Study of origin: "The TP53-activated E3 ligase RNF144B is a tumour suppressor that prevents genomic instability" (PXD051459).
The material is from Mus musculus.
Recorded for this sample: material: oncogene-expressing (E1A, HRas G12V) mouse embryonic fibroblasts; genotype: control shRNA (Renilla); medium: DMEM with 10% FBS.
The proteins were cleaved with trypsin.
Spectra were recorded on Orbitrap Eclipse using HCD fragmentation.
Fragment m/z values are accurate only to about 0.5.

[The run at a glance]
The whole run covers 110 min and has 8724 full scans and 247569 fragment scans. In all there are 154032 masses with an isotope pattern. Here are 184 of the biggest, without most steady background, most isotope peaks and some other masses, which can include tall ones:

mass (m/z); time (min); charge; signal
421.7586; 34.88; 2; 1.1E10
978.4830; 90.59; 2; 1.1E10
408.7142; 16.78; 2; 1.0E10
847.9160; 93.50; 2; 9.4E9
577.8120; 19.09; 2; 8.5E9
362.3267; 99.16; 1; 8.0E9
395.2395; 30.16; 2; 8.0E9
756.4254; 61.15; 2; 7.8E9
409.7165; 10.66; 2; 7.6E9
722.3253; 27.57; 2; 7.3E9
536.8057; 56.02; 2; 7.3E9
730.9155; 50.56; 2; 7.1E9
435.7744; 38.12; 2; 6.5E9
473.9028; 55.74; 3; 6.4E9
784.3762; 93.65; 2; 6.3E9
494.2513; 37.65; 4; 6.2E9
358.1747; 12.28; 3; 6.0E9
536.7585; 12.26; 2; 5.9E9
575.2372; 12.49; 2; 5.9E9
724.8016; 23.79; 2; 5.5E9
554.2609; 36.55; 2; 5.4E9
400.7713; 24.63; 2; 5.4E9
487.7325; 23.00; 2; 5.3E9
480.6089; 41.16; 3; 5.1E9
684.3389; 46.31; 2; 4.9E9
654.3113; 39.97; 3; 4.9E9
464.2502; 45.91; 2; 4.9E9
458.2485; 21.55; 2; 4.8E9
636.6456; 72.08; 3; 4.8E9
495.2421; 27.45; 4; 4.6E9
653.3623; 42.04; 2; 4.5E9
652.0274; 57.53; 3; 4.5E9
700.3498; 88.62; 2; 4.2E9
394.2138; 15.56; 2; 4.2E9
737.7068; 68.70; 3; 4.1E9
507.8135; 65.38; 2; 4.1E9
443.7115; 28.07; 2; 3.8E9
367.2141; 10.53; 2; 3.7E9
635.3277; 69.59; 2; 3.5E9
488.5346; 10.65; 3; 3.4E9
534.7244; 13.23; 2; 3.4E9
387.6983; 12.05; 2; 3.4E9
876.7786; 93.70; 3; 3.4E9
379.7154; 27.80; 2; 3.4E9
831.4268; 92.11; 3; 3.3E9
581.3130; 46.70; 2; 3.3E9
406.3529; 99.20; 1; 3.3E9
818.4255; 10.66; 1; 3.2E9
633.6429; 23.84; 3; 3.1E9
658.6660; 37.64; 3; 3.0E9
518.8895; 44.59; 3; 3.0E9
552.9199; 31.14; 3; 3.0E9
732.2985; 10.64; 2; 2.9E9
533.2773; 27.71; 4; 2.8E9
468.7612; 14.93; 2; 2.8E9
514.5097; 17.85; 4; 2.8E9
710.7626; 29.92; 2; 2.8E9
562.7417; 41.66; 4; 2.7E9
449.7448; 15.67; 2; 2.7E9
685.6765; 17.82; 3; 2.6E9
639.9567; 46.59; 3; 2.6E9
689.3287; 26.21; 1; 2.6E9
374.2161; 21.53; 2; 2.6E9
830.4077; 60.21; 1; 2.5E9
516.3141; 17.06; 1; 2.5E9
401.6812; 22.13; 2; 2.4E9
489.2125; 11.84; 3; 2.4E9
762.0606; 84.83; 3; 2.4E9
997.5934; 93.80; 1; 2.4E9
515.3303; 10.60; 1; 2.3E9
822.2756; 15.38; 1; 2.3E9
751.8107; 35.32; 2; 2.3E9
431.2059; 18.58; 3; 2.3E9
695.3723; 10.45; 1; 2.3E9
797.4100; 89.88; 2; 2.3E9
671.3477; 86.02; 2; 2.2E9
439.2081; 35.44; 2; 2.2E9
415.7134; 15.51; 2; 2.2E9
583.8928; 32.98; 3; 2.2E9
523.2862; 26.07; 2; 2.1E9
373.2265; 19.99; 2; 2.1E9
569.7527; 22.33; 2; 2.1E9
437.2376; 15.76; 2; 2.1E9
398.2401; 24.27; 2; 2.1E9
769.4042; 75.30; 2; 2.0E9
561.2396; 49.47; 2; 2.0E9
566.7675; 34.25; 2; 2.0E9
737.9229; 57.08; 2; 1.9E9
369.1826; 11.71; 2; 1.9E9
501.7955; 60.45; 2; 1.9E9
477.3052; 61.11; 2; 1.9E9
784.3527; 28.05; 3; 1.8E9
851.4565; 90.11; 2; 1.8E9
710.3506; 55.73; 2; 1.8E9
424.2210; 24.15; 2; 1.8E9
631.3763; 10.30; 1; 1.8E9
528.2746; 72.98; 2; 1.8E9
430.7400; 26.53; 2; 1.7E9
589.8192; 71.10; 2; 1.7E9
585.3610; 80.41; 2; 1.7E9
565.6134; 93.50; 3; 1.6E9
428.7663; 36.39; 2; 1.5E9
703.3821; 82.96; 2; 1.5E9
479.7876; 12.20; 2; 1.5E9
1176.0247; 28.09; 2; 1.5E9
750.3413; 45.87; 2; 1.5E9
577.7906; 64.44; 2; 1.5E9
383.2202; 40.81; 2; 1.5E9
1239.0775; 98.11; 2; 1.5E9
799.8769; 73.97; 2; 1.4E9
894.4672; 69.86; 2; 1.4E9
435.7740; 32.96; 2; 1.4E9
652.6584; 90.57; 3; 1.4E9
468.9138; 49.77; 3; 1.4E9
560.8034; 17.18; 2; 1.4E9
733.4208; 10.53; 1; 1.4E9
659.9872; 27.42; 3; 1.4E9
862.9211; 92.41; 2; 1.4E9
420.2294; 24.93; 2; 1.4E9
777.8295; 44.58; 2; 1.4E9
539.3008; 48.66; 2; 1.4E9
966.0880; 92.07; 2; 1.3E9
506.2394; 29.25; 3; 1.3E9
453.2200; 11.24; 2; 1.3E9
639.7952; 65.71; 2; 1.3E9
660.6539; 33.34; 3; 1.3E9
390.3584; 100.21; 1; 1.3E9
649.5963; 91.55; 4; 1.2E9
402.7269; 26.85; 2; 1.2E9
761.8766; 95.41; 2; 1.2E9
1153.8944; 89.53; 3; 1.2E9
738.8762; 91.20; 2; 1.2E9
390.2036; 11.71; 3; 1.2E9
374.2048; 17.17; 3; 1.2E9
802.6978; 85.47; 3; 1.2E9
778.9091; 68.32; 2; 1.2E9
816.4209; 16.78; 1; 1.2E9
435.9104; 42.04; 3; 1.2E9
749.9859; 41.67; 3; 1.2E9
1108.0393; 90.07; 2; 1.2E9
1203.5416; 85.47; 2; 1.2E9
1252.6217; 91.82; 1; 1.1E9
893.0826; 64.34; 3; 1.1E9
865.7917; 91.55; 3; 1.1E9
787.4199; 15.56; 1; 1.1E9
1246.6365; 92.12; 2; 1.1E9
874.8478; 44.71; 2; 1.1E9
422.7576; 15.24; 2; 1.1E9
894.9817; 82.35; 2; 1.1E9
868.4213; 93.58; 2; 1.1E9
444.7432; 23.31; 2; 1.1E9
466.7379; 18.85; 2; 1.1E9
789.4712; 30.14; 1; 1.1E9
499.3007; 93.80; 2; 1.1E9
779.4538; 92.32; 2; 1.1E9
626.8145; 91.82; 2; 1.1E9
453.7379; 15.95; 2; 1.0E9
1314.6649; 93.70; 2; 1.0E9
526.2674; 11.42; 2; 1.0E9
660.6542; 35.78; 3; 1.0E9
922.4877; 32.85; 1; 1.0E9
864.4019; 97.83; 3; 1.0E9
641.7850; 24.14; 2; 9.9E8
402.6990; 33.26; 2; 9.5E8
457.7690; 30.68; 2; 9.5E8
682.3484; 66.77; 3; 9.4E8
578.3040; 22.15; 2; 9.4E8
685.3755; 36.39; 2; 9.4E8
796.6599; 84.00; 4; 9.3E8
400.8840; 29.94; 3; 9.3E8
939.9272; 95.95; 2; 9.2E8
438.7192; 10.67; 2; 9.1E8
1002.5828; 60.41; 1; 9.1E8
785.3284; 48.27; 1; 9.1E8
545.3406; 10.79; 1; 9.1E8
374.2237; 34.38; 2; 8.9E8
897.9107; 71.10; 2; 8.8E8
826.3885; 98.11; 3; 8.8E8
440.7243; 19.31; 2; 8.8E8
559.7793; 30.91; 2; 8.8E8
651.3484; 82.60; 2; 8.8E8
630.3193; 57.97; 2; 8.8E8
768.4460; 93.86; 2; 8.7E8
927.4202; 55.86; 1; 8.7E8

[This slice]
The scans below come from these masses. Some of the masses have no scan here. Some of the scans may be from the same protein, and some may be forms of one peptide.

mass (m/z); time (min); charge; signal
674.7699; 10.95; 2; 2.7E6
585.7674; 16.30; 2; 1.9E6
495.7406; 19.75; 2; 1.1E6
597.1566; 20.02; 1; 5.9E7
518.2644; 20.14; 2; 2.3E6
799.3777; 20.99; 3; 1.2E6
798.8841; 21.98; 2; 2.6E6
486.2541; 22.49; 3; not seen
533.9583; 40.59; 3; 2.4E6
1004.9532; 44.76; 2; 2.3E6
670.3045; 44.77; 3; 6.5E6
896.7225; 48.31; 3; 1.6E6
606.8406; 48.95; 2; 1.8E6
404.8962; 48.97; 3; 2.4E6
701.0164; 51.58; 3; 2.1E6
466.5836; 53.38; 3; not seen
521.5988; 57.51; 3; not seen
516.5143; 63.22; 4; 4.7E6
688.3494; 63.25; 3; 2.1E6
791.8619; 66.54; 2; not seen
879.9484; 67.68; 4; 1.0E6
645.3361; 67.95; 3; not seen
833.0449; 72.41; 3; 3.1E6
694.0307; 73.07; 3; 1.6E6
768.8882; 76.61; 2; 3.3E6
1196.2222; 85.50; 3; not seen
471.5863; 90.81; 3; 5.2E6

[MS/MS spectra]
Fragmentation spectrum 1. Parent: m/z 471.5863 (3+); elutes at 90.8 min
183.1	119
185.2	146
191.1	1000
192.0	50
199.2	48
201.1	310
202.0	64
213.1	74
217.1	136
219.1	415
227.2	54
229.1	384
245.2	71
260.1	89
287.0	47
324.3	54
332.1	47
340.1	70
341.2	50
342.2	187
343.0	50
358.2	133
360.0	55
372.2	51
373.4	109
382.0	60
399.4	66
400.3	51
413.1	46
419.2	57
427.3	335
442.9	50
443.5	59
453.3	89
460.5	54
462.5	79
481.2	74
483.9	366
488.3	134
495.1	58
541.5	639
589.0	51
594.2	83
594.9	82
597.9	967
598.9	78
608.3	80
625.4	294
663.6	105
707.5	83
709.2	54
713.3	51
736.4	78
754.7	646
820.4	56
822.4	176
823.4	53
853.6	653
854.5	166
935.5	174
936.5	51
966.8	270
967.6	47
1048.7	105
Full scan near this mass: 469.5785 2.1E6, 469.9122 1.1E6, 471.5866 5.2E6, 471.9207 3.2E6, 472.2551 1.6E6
Annotation:
mz,ion
260.1,y2+
373.4,y3+
488.3,y4+
625.4,y5+
754.7,y6+
853.6,y7+
427.3,y7++
966.8,y8+
483.9,y8++
541.5,y9++
597.9,y10++
663.6,y11++
219.1,b2+
201.1,b2-H2O+
191.1,a2+
854.5,y7+ iso1
967.6,y8+ iso1
Leading candidate: SMLDIVEHDLLK - 99%
Protein: B-TFIID TATA-box binding protein associated factor 1 (Btaf1, E9QAE3)

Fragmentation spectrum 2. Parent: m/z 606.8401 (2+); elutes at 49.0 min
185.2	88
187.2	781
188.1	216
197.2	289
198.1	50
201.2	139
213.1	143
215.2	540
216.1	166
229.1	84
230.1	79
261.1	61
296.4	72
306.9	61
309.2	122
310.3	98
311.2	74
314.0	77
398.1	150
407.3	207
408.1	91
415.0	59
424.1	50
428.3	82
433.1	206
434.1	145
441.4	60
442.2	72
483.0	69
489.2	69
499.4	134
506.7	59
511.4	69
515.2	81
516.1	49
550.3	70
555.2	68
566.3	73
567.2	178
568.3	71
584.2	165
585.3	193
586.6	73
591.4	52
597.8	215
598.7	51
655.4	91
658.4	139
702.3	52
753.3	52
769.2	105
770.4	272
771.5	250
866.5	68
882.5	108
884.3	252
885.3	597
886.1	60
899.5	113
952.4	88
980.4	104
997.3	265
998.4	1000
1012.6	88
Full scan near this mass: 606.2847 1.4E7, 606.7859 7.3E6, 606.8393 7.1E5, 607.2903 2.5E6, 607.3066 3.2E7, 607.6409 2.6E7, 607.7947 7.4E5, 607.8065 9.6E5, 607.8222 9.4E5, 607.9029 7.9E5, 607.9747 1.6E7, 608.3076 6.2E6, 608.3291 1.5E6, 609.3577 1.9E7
Annotation:
mz,ion
261.1,y2+
398.1,y3+
511.4,y4+
658.4,y5+
771.5,y6+
899.5,y7+
1012.6,y8+
201.2,b2+
314.0,b3+
442.2,b4+
555.2,b5+
702.3,b6+
952.4,b8+
882.5,y7-NH3+
597.8,parent-H2O++
Leading candidate: EALQLFIHNK - 99%
Protein: Procollagen-lysine,2-oxoglutarate 5-dioxygenase 2 (Plod2, Q9R0B9)

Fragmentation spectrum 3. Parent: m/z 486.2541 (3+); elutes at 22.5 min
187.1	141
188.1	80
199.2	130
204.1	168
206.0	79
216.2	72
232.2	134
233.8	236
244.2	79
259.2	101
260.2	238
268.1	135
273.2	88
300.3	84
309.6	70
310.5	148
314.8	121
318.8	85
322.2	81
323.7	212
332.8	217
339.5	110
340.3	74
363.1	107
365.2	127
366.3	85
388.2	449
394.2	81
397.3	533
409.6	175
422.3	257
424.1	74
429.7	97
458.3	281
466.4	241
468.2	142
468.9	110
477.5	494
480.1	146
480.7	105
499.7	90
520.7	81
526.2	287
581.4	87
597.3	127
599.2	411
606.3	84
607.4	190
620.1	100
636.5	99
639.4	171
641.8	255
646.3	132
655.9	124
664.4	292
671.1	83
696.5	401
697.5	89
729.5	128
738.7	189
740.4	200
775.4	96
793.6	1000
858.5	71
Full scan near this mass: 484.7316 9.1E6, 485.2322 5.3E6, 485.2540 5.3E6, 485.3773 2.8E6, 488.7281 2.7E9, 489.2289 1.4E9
Annotation:
mz,ion
232.2,y2+
363.1,y3+
526.2,y4+
639.4,y5+
696.5,y6+
793.6,y7+
397.3,y7++
233.8,b4++
664.4,b6+
332.8,b6++
466.4,b4+ or b9++
697.5,y6+ iso1
Leading candidate: RAHTPTPGIYMGR - 99%
Protein: Transformer-2 protein homolog alpha (Tra2a, Q6PFR5)

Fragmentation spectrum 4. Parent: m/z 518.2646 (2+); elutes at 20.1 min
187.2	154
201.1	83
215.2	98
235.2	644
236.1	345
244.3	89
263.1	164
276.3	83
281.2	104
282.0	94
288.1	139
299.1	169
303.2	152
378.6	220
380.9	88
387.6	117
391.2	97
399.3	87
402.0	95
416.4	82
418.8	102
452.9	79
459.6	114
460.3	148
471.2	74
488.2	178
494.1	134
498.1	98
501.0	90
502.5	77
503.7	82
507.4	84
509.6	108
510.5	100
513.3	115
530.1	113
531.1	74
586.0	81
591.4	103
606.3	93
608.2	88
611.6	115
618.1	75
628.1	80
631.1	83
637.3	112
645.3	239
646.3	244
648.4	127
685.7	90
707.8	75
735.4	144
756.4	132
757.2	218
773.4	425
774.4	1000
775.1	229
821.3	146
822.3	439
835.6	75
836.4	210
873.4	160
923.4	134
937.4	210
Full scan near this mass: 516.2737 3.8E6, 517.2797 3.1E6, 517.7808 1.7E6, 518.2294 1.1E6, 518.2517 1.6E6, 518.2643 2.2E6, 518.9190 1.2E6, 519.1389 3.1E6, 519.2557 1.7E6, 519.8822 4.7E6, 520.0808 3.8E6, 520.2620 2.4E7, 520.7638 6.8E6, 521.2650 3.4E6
Annotation:
mz,ion
303.2,y2+
416.4,y3+
530.1,y4+
645.3,y5+
773.4,y6+
263.1,b2+
391.2,b3+
399.3,y3-NH3+
756.4,y6-NH3+
488.2,b4-H2O+
235.2,a2+
Leading candidate: YVQDNLQR - 98%
Protein: Methionine synthase reductase (Mtrr, Q8C1A3)

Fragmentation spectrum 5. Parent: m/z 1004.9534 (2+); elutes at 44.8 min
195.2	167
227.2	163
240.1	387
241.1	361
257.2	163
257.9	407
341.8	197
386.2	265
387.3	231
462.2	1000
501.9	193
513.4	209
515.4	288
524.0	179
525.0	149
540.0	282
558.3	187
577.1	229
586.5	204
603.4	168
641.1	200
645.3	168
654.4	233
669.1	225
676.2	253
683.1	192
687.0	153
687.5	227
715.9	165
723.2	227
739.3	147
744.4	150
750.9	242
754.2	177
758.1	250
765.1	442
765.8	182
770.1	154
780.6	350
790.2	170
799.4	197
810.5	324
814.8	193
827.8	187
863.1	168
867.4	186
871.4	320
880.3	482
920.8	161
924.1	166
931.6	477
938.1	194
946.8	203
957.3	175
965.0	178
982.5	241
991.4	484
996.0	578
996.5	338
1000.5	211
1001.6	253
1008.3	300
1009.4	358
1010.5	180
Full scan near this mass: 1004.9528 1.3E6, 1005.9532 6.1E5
Annotation:
mz,ion
462.2,y3+
577.1,y4+
765.1,y6+
880.3,y7+
1009.4,y8+
257.2,b2+
386.2,b3+
515.4,b4+
687.5,b6+
758.1,b7+
871.4,b8+
1000.5,b9+
240.1,b2-NH3+
982.5,b9-H2O+
558.3,a5+
996.0,parent-H2O++
1010.5,y8+ iso1
Leading candidate: KQEEATALEEDSTDWEK - 99%
Protein: Synapse-associated protein 1 (Syap1, Q9D5V6)

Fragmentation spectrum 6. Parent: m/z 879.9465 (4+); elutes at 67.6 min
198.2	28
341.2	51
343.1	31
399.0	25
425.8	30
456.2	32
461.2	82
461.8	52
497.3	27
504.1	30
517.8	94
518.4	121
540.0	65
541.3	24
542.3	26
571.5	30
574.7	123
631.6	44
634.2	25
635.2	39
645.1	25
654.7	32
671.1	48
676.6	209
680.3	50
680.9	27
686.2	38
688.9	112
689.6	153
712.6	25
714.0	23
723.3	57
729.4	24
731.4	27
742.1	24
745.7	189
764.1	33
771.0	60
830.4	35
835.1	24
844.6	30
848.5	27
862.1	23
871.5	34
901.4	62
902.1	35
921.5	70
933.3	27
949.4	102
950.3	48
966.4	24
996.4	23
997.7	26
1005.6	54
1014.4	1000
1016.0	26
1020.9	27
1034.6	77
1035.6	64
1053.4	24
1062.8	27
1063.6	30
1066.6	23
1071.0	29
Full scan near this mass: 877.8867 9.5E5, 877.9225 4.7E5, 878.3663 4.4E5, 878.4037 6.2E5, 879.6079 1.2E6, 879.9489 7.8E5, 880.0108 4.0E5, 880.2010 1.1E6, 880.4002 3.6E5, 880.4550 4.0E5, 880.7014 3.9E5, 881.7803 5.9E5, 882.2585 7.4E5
Annotation:
mz,ion
341.2,y3+
497.3,y4+
901.4,y15++
1014.4,y17++
676.6,y17+++
1071.0,y18++
921.5,b9+
461.2,b9++
1034.6,b10+
517.8,b10++
574.7,b11++
688.9,b13++
745.7,b14++
949.4,y25-H2O+++
198.2,a2+
1035.6,b10+ iso1
Leading candidate: KPGYHAPVALLNDIPQ[+0.9840]STEQYDPFAEHRPPK - 40%; KPGYHAPVALLNDIPQSTEQ[+0.9840]YDPFAEHRPPK - 15%; KPGYHAPVALLN[+0.9840]DIPQSTEQYDPFAEHRPPK - 10%; KPGYHAPVALLNDIPQSTEQYDPFAEHR[+0.9840]PPK - 10%
The doubt is over which residue is modified.
Protein: Splicing factor 3B subunit 1 (Sf3b1, Q99NB9), if the peptide is right

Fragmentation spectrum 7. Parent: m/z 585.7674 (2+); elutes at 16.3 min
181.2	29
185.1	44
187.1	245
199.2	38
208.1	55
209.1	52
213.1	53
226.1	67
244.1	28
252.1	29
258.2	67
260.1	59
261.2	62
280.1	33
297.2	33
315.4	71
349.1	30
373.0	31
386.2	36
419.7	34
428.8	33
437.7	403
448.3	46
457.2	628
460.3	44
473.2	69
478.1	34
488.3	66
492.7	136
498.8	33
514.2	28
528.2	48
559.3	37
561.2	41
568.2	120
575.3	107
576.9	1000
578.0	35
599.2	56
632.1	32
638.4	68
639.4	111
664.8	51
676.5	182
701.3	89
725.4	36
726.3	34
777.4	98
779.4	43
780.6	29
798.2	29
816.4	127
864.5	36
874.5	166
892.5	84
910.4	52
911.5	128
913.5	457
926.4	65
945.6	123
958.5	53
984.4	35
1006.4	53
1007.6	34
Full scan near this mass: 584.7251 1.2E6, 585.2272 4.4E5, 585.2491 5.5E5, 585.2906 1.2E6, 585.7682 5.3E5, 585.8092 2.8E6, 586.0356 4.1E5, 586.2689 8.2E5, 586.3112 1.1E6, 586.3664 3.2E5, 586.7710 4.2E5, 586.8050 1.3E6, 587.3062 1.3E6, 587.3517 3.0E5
Annotation:
mz,ion
315.4,y3+
386.2,y4+
701.3,y7+
816.4,y8+
913.5,y9+
457.2,y9++
984.4,y10+
492.7,y10++
187.1,b2+
258.2,b3+
638.4,b7-H2O+
1006.4,b11-H2O+
576.9,parent-H2O++
1007.6,b11-H2O+ iso1
Leading candidate: DAAPDGEEAPAK - 98%
Protein: Methionine synthase reductase (Mtrr, Q8C1A3)

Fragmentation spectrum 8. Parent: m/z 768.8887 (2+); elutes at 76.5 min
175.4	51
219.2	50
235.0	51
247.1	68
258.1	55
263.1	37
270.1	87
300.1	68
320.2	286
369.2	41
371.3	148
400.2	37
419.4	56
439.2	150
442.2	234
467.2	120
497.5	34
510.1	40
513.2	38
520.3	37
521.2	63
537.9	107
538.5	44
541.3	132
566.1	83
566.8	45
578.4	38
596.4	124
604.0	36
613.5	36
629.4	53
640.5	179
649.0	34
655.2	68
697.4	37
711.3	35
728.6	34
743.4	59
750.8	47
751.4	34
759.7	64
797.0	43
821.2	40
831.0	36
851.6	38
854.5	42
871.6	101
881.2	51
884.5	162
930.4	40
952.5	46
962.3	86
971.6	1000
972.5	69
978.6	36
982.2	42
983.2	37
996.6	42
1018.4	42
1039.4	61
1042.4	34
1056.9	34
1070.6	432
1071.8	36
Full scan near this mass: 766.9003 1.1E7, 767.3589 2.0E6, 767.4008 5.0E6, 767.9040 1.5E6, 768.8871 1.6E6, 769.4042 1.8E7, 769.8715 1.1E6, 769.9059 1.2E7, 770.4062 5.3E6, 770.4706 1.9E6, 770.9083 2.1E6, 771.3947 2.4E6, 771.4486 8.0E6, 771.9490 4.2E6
Annotation:
mz,ion
371.3,y3+
442.2,y4+
541.3,y5+
640.5,y6+
884.5,y8+
971.6,y9+
1070.6,y10+
320.2,b3+
467.2,b4+
566.1,b5+
751.4,y7-H2O+
439.2,a4+
972.5,y9+ iso1
1071.8,y10+ iso1
Leading candidate: FGDFVSDEVVAPVR - 99%
Protein: B-TFIID TATA-box binding protein associated factor 1 (Btaf1, E9QAE3)

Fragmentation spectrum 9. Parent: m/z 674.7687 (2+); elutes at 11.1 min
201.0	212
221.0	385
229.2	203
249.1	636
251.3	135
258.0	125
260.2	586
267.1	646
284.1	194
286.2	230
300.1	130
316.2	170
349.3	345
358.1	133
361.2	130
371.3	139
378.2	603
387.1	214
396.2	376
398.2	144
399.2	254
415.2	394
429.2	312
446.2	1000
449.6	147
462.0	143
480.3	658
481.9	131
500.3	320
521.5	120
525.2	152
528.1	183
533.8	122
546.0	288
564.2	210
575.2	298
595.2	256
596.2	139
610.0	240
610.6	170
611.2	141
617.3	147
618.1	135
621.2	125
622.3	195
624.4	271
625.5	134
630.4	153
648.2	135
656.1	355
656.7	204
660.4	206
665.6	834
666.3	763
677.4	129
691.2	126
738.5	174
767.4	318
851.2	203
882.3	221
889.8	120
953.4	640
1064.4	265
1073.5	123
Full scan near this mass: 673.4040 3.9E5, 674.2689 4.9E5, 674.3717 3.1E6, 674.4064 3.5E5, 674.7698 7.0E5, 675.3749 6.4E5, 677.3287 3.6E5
Annotation:
mz,ion
349.3,y3+
480.3,y4+
595.2,y5+
666.3,y6+
767.4,y7+
882.3,y8+
953.4,y9+
267.1,b2+
396.2,b3+
648.2,y6-H2O+
1064.4,y10-H2O+
249.1,b2-H2O+
378.2,b3-H2O+
564.2,b5-H2O+
851.2,b8-H2O+
665.6,parent-H2O++
Leading candidate: EHEADTAN[+0.9840]MSDK - 99%
Protein: N-alpha-acetyltransferase 15, NatA auxiliary subunit (Naa15, Q80UM3)

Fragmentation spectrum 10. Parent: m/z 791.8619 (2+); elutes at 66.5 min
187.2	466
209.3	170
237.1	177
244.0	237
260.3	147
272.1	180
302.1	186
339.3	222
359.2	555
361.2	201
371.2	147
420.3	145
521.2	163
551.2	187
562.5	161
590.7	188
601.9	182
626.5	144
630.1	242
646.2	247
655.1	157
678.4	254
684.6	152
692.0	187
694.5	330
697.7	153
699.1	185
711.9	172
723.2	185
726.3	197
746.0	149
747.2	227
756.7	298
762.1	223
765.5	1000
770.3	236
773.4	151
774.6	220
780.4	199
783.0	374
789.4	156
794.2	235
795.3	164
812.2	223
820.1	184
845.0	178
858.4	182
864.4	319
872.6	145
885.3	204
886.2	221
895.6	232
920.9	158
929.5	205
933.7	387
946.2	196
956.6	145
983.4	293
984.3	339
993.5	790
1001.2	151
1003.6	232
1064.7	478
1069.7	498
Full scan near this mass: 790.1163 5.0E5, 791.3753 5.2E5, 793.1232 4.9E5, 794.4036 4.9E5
Annotation:
mz,ion
361.2,y3+
694.5,y6+
765.5,y7+
864.4,y8+
993.5,y9+
1064.7,y10+
272.1,b3+
359.2,b4+
244.0,a3+
783.0,parent-H2O++
Leading candidate: GDVSC[+57.0215]AEVASFVADR - 99%
Protein: SAC3 domain-containing protein 1 (Sac3d1, A6H687)

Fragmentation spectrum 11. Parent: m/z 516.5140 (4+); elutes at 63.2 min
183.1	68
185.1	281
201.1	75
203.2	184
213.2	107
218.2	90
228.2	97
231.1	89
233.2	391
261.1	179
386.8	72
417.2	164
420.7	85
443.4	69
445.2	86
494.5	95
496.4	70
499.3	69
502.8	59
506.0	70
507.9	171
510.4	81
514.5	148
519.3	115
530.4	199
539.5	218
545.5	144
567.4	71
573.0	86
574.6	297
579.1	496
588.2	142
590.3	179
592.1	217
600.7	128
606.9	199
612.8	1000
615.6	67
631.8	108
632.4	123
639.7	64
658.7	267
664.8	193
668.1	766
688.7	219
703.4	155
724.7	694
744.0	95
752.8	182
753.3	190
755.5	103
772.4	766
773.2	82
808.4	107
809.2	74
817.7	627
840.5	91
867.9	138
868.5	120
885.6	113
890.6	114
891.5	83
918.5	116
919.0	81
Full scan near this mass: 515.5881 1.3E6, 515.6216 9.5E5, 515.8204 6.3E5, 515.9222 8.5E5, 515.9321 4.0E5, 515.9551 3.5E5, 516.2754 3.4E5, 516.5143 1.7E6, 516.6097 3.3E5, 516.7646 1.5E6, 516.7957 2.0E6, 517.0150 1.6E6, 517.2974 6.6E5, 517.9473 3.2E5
Annotation:
mz,ion
519.3,y4+
590.3,y5+
703.4,y6+
840.5,y7+
506.0,y9++
574.6,y10++
631.8,y11++
688.7,y12++
753.3,y13++
817.7,y14++
867.9,y15++
579.1,y15+++
918.5,y16++
228.2,b3+
Leading candidate: AGVTTEEIDHAVHLAC[+57.0215]IAR - 99%
Protein: Methionine aminopeptidase 1 (Metap1, Q8BP48)

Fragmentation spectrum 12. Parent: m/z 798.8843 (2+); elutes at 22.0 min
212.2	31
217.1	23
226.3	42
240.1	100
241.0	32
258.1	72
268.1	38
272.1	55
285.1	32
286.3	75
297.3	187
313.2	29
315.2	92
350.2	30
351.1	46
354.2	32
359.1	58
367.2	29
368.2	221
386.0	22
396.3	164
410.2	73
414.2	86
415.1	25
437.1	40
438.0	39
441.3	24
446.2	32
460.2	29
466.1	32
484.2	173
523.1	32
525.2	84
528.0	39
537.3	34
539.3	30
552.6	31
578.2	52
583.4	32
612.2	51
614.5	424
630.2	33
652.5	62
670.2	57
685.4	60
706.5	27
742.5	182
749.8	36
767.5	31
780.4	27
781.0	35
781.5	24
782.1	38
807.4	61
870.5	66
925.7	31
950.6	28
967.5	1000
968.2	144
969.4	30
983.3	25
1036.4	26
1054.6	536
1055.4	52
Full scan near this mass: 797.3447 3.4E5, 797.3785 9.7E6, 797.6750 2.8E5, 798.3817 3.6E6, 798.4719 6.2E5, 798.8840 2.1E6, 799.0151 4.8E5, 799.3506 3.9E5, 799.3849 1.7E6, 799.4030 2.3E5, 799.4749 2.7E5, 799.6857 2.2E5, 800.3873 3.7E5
Annotation:
mz,ion
446.2,y4+
614.5,y6+
742.5,y7+
870.5,y9+
967.5,y10+
484.2,y10++
1054.6,y11+
258.1,b2+
315.2,b3+
414.2,b4+
630.2,b6+
950.6,y10-NH3+
240.1,b2-H2O+
297.3,b3-H2O+
396.3,b4-H2O+
525.2,b5-H2O+
415.1,b4+ iso1
1055.4,y11+ iso1
Leading candidate: EQGVESPGAQPASSPR - 99%
Protein: Alpha-taxilin (Txlna, Q6PAM1)

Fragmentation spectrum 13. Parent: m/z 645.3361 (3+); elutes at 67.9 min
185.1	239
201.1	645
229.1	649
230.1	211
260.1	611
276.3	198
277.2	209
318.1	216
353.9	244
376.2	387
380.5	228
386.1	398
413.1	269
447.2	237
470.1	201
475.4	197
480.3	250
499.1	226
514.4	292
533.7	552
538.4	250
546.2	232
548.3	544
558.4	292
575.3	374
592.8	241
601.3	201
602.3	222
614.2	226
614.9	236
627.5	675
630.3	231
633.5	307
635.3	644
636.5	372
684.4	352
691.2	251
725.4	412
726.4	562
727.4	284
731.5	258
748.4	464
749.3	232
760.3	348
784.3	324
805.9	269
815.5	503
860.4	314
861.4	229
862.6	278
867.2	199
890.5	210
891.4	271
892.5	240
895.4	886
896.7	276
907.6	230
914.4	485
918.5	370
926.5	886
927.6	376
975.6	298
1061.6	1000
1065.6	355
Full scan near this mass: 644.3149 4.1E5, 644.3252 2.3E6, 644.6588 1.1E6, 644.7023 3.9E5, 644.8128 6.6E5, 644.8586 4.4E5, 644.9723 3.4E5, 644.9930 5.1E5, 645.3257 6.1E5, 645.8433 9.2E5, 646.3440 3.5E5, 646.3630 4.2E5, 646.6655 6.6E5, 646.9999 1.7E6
Annotation:
mz,ion
538.4,y4+
635.3,y5+
353.9,y6++
926.5,y8+
748.4,b7+
895.4,b8+
1065.6,b10+
533.7,b10++
614.9,b11++
318.1,y5++ or b5++
749.3,b7+ iso1
927.6,y8+ iso1
Leading candidate: RYLNSGGFIGYAPYISR - 99%
Protein: Procollagen-lysine,2-oxoglutarate 5-dioxygenase 2 (Plod2, Q9R0B9)

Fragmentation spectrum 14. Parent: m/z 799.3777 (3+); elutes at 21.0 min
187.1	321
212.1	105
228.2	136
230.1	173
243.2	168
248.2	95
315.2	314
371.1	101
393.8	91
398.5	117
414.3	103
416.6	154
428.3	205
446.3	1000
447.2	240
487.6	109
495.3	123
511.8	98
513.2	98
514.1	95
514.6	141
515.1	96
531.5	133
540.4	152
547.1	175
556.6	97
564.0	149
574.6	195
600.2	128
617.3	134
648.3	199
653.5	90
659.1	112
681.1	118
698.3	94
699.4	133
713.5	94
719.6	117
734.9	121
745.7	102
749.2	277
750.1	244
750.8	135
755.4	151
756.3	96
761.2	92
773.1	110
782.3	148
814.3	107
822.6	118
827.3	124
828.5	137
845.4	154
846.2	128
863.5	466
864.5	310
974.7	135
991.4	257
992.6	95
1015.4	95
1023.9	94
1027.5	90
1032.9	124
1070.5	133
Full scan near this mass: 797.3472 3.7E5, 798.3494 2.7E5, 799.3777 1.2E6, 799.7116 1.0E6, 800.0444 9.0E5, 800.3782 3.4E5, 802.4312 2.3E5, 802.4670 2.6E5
Annotation:
mz,ion
248.2,y2+
446.3,y4+
547.1,y5+
648.3,y6+
749.2,y7+
863.5,y8+
719.6,y14++
187.1,b2+
315.2,b3+
617.3,b6+
230.1,y2-H2O+
845.4,y8-H2O+
513.2,b5-NH3+
600.2,b6-NH3+
698.3,b7-H2O+
1070.5,b10-NH3+
991.4,y9+ or y19++
447.2,y4+ iso1
864.5,y8+ iso1
Leading candidate: SVQTNSVQN[+0.9840]QGSSSQNTTTPTTK - 30%; SVQTNSVQNQGSSSQN[+0.9840]TTTPTTK - 25%; SVQTN[+0.9840]SVQNQGSSSQNTTTPTTK - 15%; SVQTNSVQ[+0.9840]NQGSSSQNTTTPTTK - 15%
The doubt is over which residue is modified.
Protein: Inverted formin-2 (Inf2, Q0GNC1)

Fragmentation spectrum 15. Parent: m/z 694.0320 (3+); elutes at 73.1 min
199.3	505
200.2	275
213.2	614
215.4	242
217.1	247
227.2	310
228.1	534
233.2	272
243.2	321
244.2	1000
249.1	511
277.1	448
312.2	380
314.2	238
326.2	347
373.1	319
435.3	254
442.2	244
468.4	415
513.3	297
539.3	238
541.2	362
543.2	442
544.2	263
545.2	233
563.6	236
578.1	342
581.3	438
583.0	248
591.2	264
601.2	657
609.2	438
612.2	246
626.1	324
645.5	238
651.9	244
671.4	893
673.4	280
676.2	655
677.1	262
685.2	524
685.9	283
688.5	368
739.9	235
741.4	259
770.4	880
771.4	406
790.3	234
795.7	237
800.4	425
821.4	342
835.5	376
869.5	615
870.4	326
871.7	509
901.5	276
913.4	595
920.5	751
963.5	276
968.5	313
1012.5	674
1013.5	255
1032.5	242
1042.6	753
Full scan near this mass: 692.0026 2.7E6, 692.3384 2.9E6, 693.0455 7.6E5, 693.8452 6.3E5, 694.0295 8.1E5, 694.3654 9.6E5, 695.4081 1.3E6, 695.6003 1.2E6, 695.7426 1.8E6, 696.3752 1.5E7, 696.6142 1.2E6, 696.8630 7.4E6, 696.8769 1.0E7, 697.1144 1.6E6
Annotation:
mz,ion
244.2,y2+
671.4,y6+
770.4,y7+
869.5,y8+
435.3,y8++
968.5,y9+
591.2,y11++
228.1,b2+
612.2,b6+
513.3,a5+
771.4,y7+ iso1
Leading candidate: VQIEAAQC[+57.0215]PDVVVAQIDPK - 90%
Protein: Gem-associated protein 2 (Gemin2, Q9CQQ4)

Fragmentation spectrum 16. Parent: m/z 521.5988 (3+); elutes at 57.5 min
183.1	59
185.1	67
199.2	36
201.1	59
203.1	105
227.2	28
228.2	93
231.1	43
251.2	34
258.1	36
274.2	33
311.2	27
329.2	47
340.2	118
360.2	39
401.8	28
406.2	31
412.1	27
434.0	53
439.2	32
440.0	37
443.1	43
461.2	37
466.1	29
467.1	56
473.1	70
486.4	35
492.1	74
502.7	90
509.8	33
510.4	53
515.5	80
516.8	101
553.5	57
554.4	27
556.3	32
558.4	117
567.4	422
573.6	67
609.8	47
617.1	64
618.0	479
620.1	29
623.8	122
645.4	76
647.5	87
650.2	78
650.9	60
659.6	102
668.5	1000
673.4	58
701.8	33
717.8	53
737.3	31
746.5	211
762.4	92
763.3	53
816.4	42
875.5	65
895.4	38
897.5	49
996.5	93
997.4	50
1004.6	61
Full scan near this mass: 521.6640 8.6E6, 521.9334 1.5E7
Compared with scan 11, the neutral mass is about 500.25 Da lighter. The peaks in common include that scan's b3+. Shifted by that mass, divided by the ion's charge: scan 11's y6+ to 203.1 (y2+ here), y7+ to 340.2 (y3+ here), y13++ to 502.7 (y9++ here), y14++ to 567.4 (y10++ here), y15++ to 618.0 (y11++ here).
Annotation:
mz,ion
203.1,y2+
340.2,y3+
439.2,y4+
510.4,y5+
647.5,y6+
762.4,y7+
875.5,y8+
1004.6,y9+
502.7,y9++
567.4,y10++
618.0,y11++
668.5,y12++
746.5,y14++
228.2,b3+
329.2,b4+
558.4,y10-H2O++
659.6,y12-H2O++
311.2,b4-H2O+
763.3,y7+ iso1
Leading candidate: AGVTTEEIDHAVHLA - 99%
Protein: Methionine aminopeptidase 1 (Metap1, Q8BP48)

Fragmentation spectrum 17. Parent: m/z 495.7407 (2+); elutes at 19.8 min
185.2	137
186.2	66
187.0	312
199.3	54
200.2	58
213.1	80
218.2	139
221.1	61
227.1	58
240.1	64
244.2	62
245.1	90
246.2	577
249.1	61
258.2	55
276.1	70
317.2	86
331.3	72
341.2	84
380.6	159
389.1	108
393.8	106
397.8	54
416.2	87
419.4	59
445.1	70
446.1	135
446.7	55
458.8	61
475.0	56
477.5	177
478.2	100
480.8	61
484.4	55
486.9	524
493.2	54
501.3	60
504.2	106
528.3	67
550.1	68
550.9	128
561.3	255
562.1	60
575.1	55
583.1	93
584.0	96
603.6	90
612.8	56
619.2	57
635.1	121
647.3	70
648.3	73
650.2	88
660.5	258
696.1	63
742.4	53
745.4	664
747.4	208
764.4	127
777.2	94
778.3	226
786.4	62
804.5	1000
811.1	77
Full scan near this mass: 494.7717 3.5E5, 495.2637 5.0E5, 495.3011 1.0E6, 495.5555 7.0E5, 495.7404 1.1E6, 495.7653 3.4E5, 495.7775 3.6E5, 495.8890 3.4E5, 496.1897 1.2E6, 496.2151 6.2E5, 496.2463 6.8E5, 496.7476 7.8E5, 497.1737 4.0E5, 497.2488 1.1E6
Annotation:
mz,ion
276.1,y2+
389.1,y3+
504.2,y4+
660.5,y6+
747.4,y7+
804.5,y8+
187.0,b2+
786.4,y8-H2O+
486.9,parent-H2O++
Leading candidate: GEGSGVDLEK - 99%
Protein: Ubiquitin carboxyl-terminal hydrolase 36 (Usp36, B1AQJ2)

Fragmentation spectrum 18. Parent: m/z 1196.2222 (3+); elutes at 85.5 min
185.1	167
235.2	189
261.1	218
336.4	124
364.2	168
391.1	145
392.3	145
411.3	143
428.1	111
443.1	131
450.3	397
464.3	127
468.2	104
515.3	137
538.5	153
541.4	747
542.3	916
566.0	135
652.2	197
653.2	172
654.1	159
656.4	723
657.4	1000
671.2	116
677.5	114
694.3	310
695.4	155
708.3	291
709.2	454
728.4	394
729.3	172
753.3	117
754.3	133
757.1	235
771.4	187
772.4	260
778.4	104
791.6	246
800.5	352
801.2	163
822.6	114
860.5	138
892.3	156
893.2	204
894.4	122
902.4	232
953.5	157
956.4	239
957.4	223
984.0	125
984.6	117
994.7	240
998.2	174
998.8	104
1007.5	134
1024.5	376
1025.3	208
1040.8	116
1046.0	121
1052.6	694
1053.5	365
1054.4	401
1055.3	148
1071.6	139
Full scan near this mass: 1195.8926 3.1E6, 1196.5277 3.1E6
Annotation:
mz,ion
450.3,y3+
728.4,y5+
956.4,y7+
1071.6,y8+
515.3,b5+
953.5,b9+
1052.6,b10+
757.1,b14++
800.5,b15++
1054.4,b20++
1024.5,y27+++ or a10+
729.3,y5+ iso1
1053.5,b10+ iso1
Leading candidate: RSAAEMYGSVPEHPSPSPLLSSSFDLDYDFQR picked at isotope +1 - 55%
Protein: Heterogeneous nuclear ribonucleoproteins C1/C2 (Hnrnpc, Q9Z204), if the peptide is right

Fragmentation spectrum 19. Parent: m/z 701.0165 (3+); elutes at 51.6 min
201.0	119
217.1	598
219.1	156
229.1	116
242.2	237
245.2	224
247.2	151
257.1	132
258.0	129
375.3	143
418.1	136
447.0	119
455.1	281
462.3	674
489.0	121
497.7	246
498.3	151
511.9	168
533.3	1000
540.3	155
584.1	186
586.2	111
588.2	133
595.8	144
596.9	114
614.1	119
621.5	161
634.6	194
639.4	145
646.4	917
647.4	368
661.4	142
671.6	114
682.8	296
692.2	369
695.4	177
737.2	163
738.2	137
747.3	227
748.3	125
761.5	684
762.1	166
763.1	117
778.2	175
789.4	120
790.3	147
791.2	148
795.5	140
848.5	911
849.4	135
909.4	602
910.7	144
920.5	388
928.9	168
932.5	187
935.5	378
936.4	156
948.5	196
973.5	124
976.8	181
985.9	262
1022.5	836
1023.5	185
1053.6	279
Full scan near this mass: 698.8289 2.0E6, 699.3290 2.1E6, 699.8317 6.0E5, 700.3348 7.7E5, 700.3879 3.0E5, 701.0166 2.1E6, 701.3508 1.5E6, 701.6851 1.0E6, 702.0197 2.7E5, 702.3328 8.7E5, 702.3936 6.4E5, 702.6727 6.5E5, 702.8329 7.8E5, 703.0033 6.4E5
Annotation:
mz,ion
375.3,y3+
462.3,y4+
533.3,y5+
646.4,y6+
761.5,y7+
848.5,y8+
935.5,y9+
928.9,y18++
245.2,b2+
639.4,b5+
795.5,b7+
909.4,b8+
584.1,b11++
217.1,a2+
511.9,y10++ or b9++
540.3,y11++ or b10++
1022.5,y10+ or b9+
647.4,y6+ iso1
849.4,y8+ iso1
936.4,y9+ iso1
Leading candidate: MLQEHVGNLGSSSDLASTVR - 99%
Protein: Cytoskeleton-associated protein 4 (Ckap4, Q8BMK4)

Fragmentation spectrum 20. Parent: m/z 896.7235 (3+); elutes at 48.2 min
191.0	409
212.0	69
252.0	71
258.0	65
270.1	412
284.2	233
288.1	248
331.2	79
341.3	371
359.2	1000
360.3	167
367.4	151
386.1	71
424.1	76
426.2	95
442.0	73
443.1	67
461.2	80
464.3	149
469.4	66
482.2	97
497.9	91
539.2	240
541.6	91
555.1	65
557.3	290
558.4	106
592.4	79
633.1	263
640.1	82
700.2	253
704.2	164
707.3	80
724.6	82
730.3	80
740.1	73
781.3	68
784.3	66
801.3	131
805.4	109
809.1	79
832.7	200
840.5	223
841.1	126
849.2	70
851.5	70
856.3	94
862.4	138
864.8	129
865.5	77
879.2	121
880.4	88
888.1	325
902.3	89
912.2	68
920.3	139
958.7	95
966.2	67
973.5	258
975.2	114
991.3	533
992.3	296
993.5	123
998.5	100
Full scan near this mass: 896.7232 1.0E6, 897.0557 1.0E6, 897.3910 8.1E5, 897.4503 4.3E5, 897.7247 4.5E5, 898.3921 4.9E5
Annotation:
mz,ion
191.0,y2+
557.3,y6+
998.5,y11+
288.1,b3+
920.3,b9+
991.3,b10+
973.5,b21++
539.2,y6-H2O+
270.1,b3-H2O+
902.3,b9-H2O+
331.2,a4+
359.2,y4+ or b4+
840.5,y9+ or y19-H2O++
558.4,y6+ iso1
992.3,b10+ iso1
Leading candidate: ATDAPC[+57.0215]C[+57.0215]SGAPSTGTAGQTGPGEPTPATA - 90%
Protein: Alpha-taxilin (Txlna, Q6PAM1)

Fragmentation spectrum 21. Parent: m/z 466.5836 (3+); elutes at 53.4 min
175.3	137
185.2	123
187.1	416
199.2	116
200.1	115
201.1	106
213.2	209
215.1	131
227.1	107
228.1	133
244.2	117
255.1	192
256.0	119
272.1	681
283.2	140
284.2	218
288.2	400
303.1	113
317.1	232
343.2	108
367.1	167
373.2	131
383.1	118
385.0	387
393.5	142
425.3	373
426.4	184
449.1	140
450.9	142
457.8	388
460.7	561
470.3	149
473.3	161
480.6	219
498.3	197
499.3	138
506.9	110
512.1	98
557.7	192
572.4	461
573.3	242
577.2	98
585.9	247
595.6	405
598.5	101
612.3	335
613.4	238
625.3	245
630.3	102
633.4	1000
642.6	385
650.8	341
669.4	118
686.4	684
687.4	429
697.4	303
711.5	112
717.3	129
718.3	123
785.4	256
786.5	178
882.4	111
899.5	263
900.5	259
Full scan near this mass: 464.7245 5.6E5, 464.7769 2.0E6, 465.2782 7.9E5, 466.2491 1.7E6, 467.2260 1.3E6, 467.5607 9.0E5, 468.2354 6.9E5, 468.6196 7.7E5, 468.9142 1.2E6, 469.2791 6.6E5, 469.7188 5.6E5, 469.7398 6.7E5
Annotation:
mz,ion
272.1,y2+
498.3,y4+
613.4,y5+
343.2,y6++
585.9,y11++
642.6,y12++
228.1,b2+
785.4,b8+
393.5,b8++
450.9,b9++
612.3,b12++
255.1,y2-NH3+
882.4,b9-H2O+
460.7,parent-H2O+++
Leading candidate: NLSGDNLADILPR - 98%
Protein: Nesprin-2 (Syne2, Q6ZWQ0)

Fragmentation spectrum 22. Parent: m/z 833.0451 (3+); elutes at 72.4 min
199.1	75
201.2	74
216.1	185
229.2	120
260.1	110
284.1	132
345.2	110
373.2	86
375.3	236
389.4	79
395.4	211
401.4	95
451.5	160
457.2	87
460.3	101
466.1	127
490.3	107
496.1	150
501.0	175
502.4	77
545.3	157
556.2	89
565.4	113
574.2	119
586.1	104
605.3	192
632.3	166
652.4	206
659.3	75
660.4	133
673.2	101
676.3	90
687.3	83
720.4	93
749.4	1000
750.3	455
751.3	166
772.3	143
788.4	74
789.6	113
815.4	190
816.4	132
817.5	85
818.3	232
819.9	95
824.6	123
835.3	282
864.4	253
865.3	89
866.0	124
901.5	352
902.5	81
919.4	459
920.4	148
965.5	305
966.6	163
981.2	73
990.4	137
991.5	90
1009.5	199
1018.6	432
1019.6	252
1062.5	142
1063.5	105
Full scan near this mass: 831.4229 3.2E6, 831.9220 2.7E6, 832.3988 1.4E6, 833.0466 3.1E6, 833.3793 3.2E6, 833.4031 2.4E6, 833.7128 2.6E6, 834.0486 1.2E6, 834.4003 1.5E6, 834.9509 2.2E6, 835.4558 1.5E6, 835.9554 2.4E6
Annotation:
mz,ion
395.4,y3+
466.1,y4+
652.4,y5+
749.4,y6+
375.3,y6++
864.4,y7+
965.5,y8+
545.3,b4+
632.3,b5+
818.3,b6+
919.4,b7+
460.3,b7++
1018.6,b8+
660.4,b11++
1062.5,y9-NH3+
901.5,b7-H2O+
750.3,y6+ iso1
865.3,y7+ iso1
902.5,b7-H2O+ iso1
920.4,b7+ iso1
966.6,y8+ iso1
1019.6,b8+ iso1
1063.5,y9-NH3+ iso1
Leading candidate: REVC[+57.0215]SWTVEGDVNTDPWAGYR - 99%
Protein: Methionine aminopeptidase 1 (Metap1, Q8BP48)

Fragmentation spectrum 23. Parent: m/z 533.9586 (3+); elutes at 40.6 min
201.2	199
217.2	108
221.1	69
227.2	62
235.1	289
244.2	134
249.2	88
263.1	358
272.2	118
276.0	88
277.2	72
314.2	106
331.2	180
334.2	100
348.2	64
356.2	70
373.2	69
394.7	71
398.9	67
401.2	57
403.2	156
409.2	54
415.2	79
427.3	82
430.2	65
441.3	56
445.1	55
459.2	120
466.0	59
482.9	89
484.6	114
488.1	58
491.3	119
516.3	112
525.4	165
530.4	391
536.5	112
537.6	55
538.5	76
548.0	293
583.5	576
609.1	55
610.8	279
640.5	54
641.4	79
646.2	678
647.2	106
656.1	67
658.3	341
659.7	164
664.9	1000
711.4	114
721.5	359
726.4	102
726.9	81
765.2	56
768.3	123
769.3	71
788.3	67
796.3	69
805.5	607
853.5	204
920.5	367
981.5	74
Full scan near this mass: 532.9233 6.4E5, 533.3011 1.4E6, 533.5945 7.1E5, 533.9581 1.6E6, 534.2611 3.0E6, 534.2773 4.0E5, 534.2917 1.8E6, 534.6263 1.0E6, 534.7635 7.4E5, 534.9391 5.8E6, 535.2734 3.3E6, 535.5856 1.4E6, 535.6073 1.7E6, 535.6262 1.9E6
Annotation:
mz,ion
796.3,y7+
398.9,y7++
853.5,y8+
427.3,y8++
981.5,y9+
491.3,y9++
548.0,y10++
583.5,y11++
664.9,y12++
721.5,y13++
272.2,b3+
403.2,b8++
641.4,y6-H2O+
244.2,a3+
Leading candidate: SAIYALQGHSVAVQR - 99%
Protein: Superkiller complex protein 3 (Skic3, F8VPK0)

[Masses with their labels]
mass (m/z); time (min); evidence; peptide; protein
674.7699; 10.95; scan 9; EHEADTAN[+0.9840]MSDK; Naa15
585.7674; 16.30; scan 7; DAAPDGEEAPAK; Mtrr
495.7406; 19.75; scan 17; GEGSGVDLEK; Usp36
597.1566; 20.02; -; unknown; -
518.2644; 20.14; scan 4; YVQDNLQR; Mtrr
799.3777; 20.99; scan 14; SVQTNSVQN[+0.9840]QGSSSQNTTTPTTK (site uncertain); Inf2
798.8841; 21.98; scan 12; EQGVESPGAQPASSPR; Txlna
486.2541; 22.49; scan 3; RAHTPTPGIYMGR; Tra2a
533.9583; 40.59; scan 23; SAIYALQGHSVAVQR; Skic3
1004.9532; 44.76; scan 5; KQEEATALEEDSTDWEK; Syap1
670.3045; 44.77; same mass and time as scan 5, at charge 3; KQEEATALEEDSTDWEK; Syap1
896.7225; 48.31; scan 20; ATDAPC[+57.0215]C[+57.0215]SGAPSTGTAGQTGPGEPTPATA; Txlna
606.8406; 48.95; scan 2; EALQLFIHNK; Plod2
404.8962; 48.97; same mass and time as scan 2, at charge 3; EALQLFIHNK; Plod2
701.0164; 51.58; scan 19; MLQEHVGNLGSSSDLASTVR; Ckap4
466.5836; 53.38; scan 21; NLSGDNLADILPR; Syne2
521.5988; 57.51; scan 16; AGVTTEEIDHAVHLA; Metap1
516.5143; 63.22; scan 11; AGVTTEEIDHAVHLAC[+57.0215]IAR; Metap1
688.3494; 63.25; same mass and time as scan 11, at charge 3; AGVTTEEIDHAVHLAC[+57.0215]IAR; Metap1
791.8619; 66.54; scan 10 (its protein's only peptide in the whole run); GDVSC[+57.0215]AEVASFVADR; Sac3d1 (rests on one peptide)
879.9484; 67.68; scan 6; KPGYHAPVALLNDIPQ[+0.9840]STEQYDPFAEHRPPK (only a guess); Sf3b1, if the peptide is right
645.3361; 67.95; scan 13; RYLNSGGFIGYAPYISR; Plod2
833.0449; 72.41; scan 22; REVC[+57.0215]SWTVEGDVNTDPWAGYR; Metap1
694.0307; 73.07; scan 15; VQIEAAQC[+57.0215]PDVVVAQIDPK; Gemin2
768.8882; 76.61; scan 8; FGDFVSDEVVAPVR; Btaf1
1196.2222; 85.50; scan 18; RSAAEMYGSVPEHPSPSPLLSSSFDLDYDFQR picked at isotope +1 (uncertain); Hnrnpc, if the peptide is right
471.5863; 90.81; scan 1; SMLDIVEHDLLK; Btaf1

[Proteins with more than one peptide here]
- Scans 1 and 8: 2 peptides of B-TFIID TATA-box binding protein associated factor 1 (Btaf1, E9QAE3). These scans cover residues 354-367 and 1654-1665 of its 1848 residues.
- Scans 2 and 13: 2 peptides of Procollagen-lysine,2-oxoglutarate 5-dioxygenase 2 (Plod2, Q9R0B9). These scans cover residues 162-178 and 326-335 of its 737 residues.
- Scans 4 and 7: 2 peptides of Methionine synthase reductase (Mtrr, Q8C1A3). These scans cover residues 610-629 of its 696 residues.
- Scans 11, 16 and 22: 3 peptides of Methionine aminopeptidase 1 (Metap1, Q8BP48). These scans cover residues 62-82 and 159-177 of its 386 residues.
- Scans 12 and 20: 2 peptides of Alpha-taxilin (Txlna, Q6PAM1). These scans cover residues 510-554 of its 554 residues.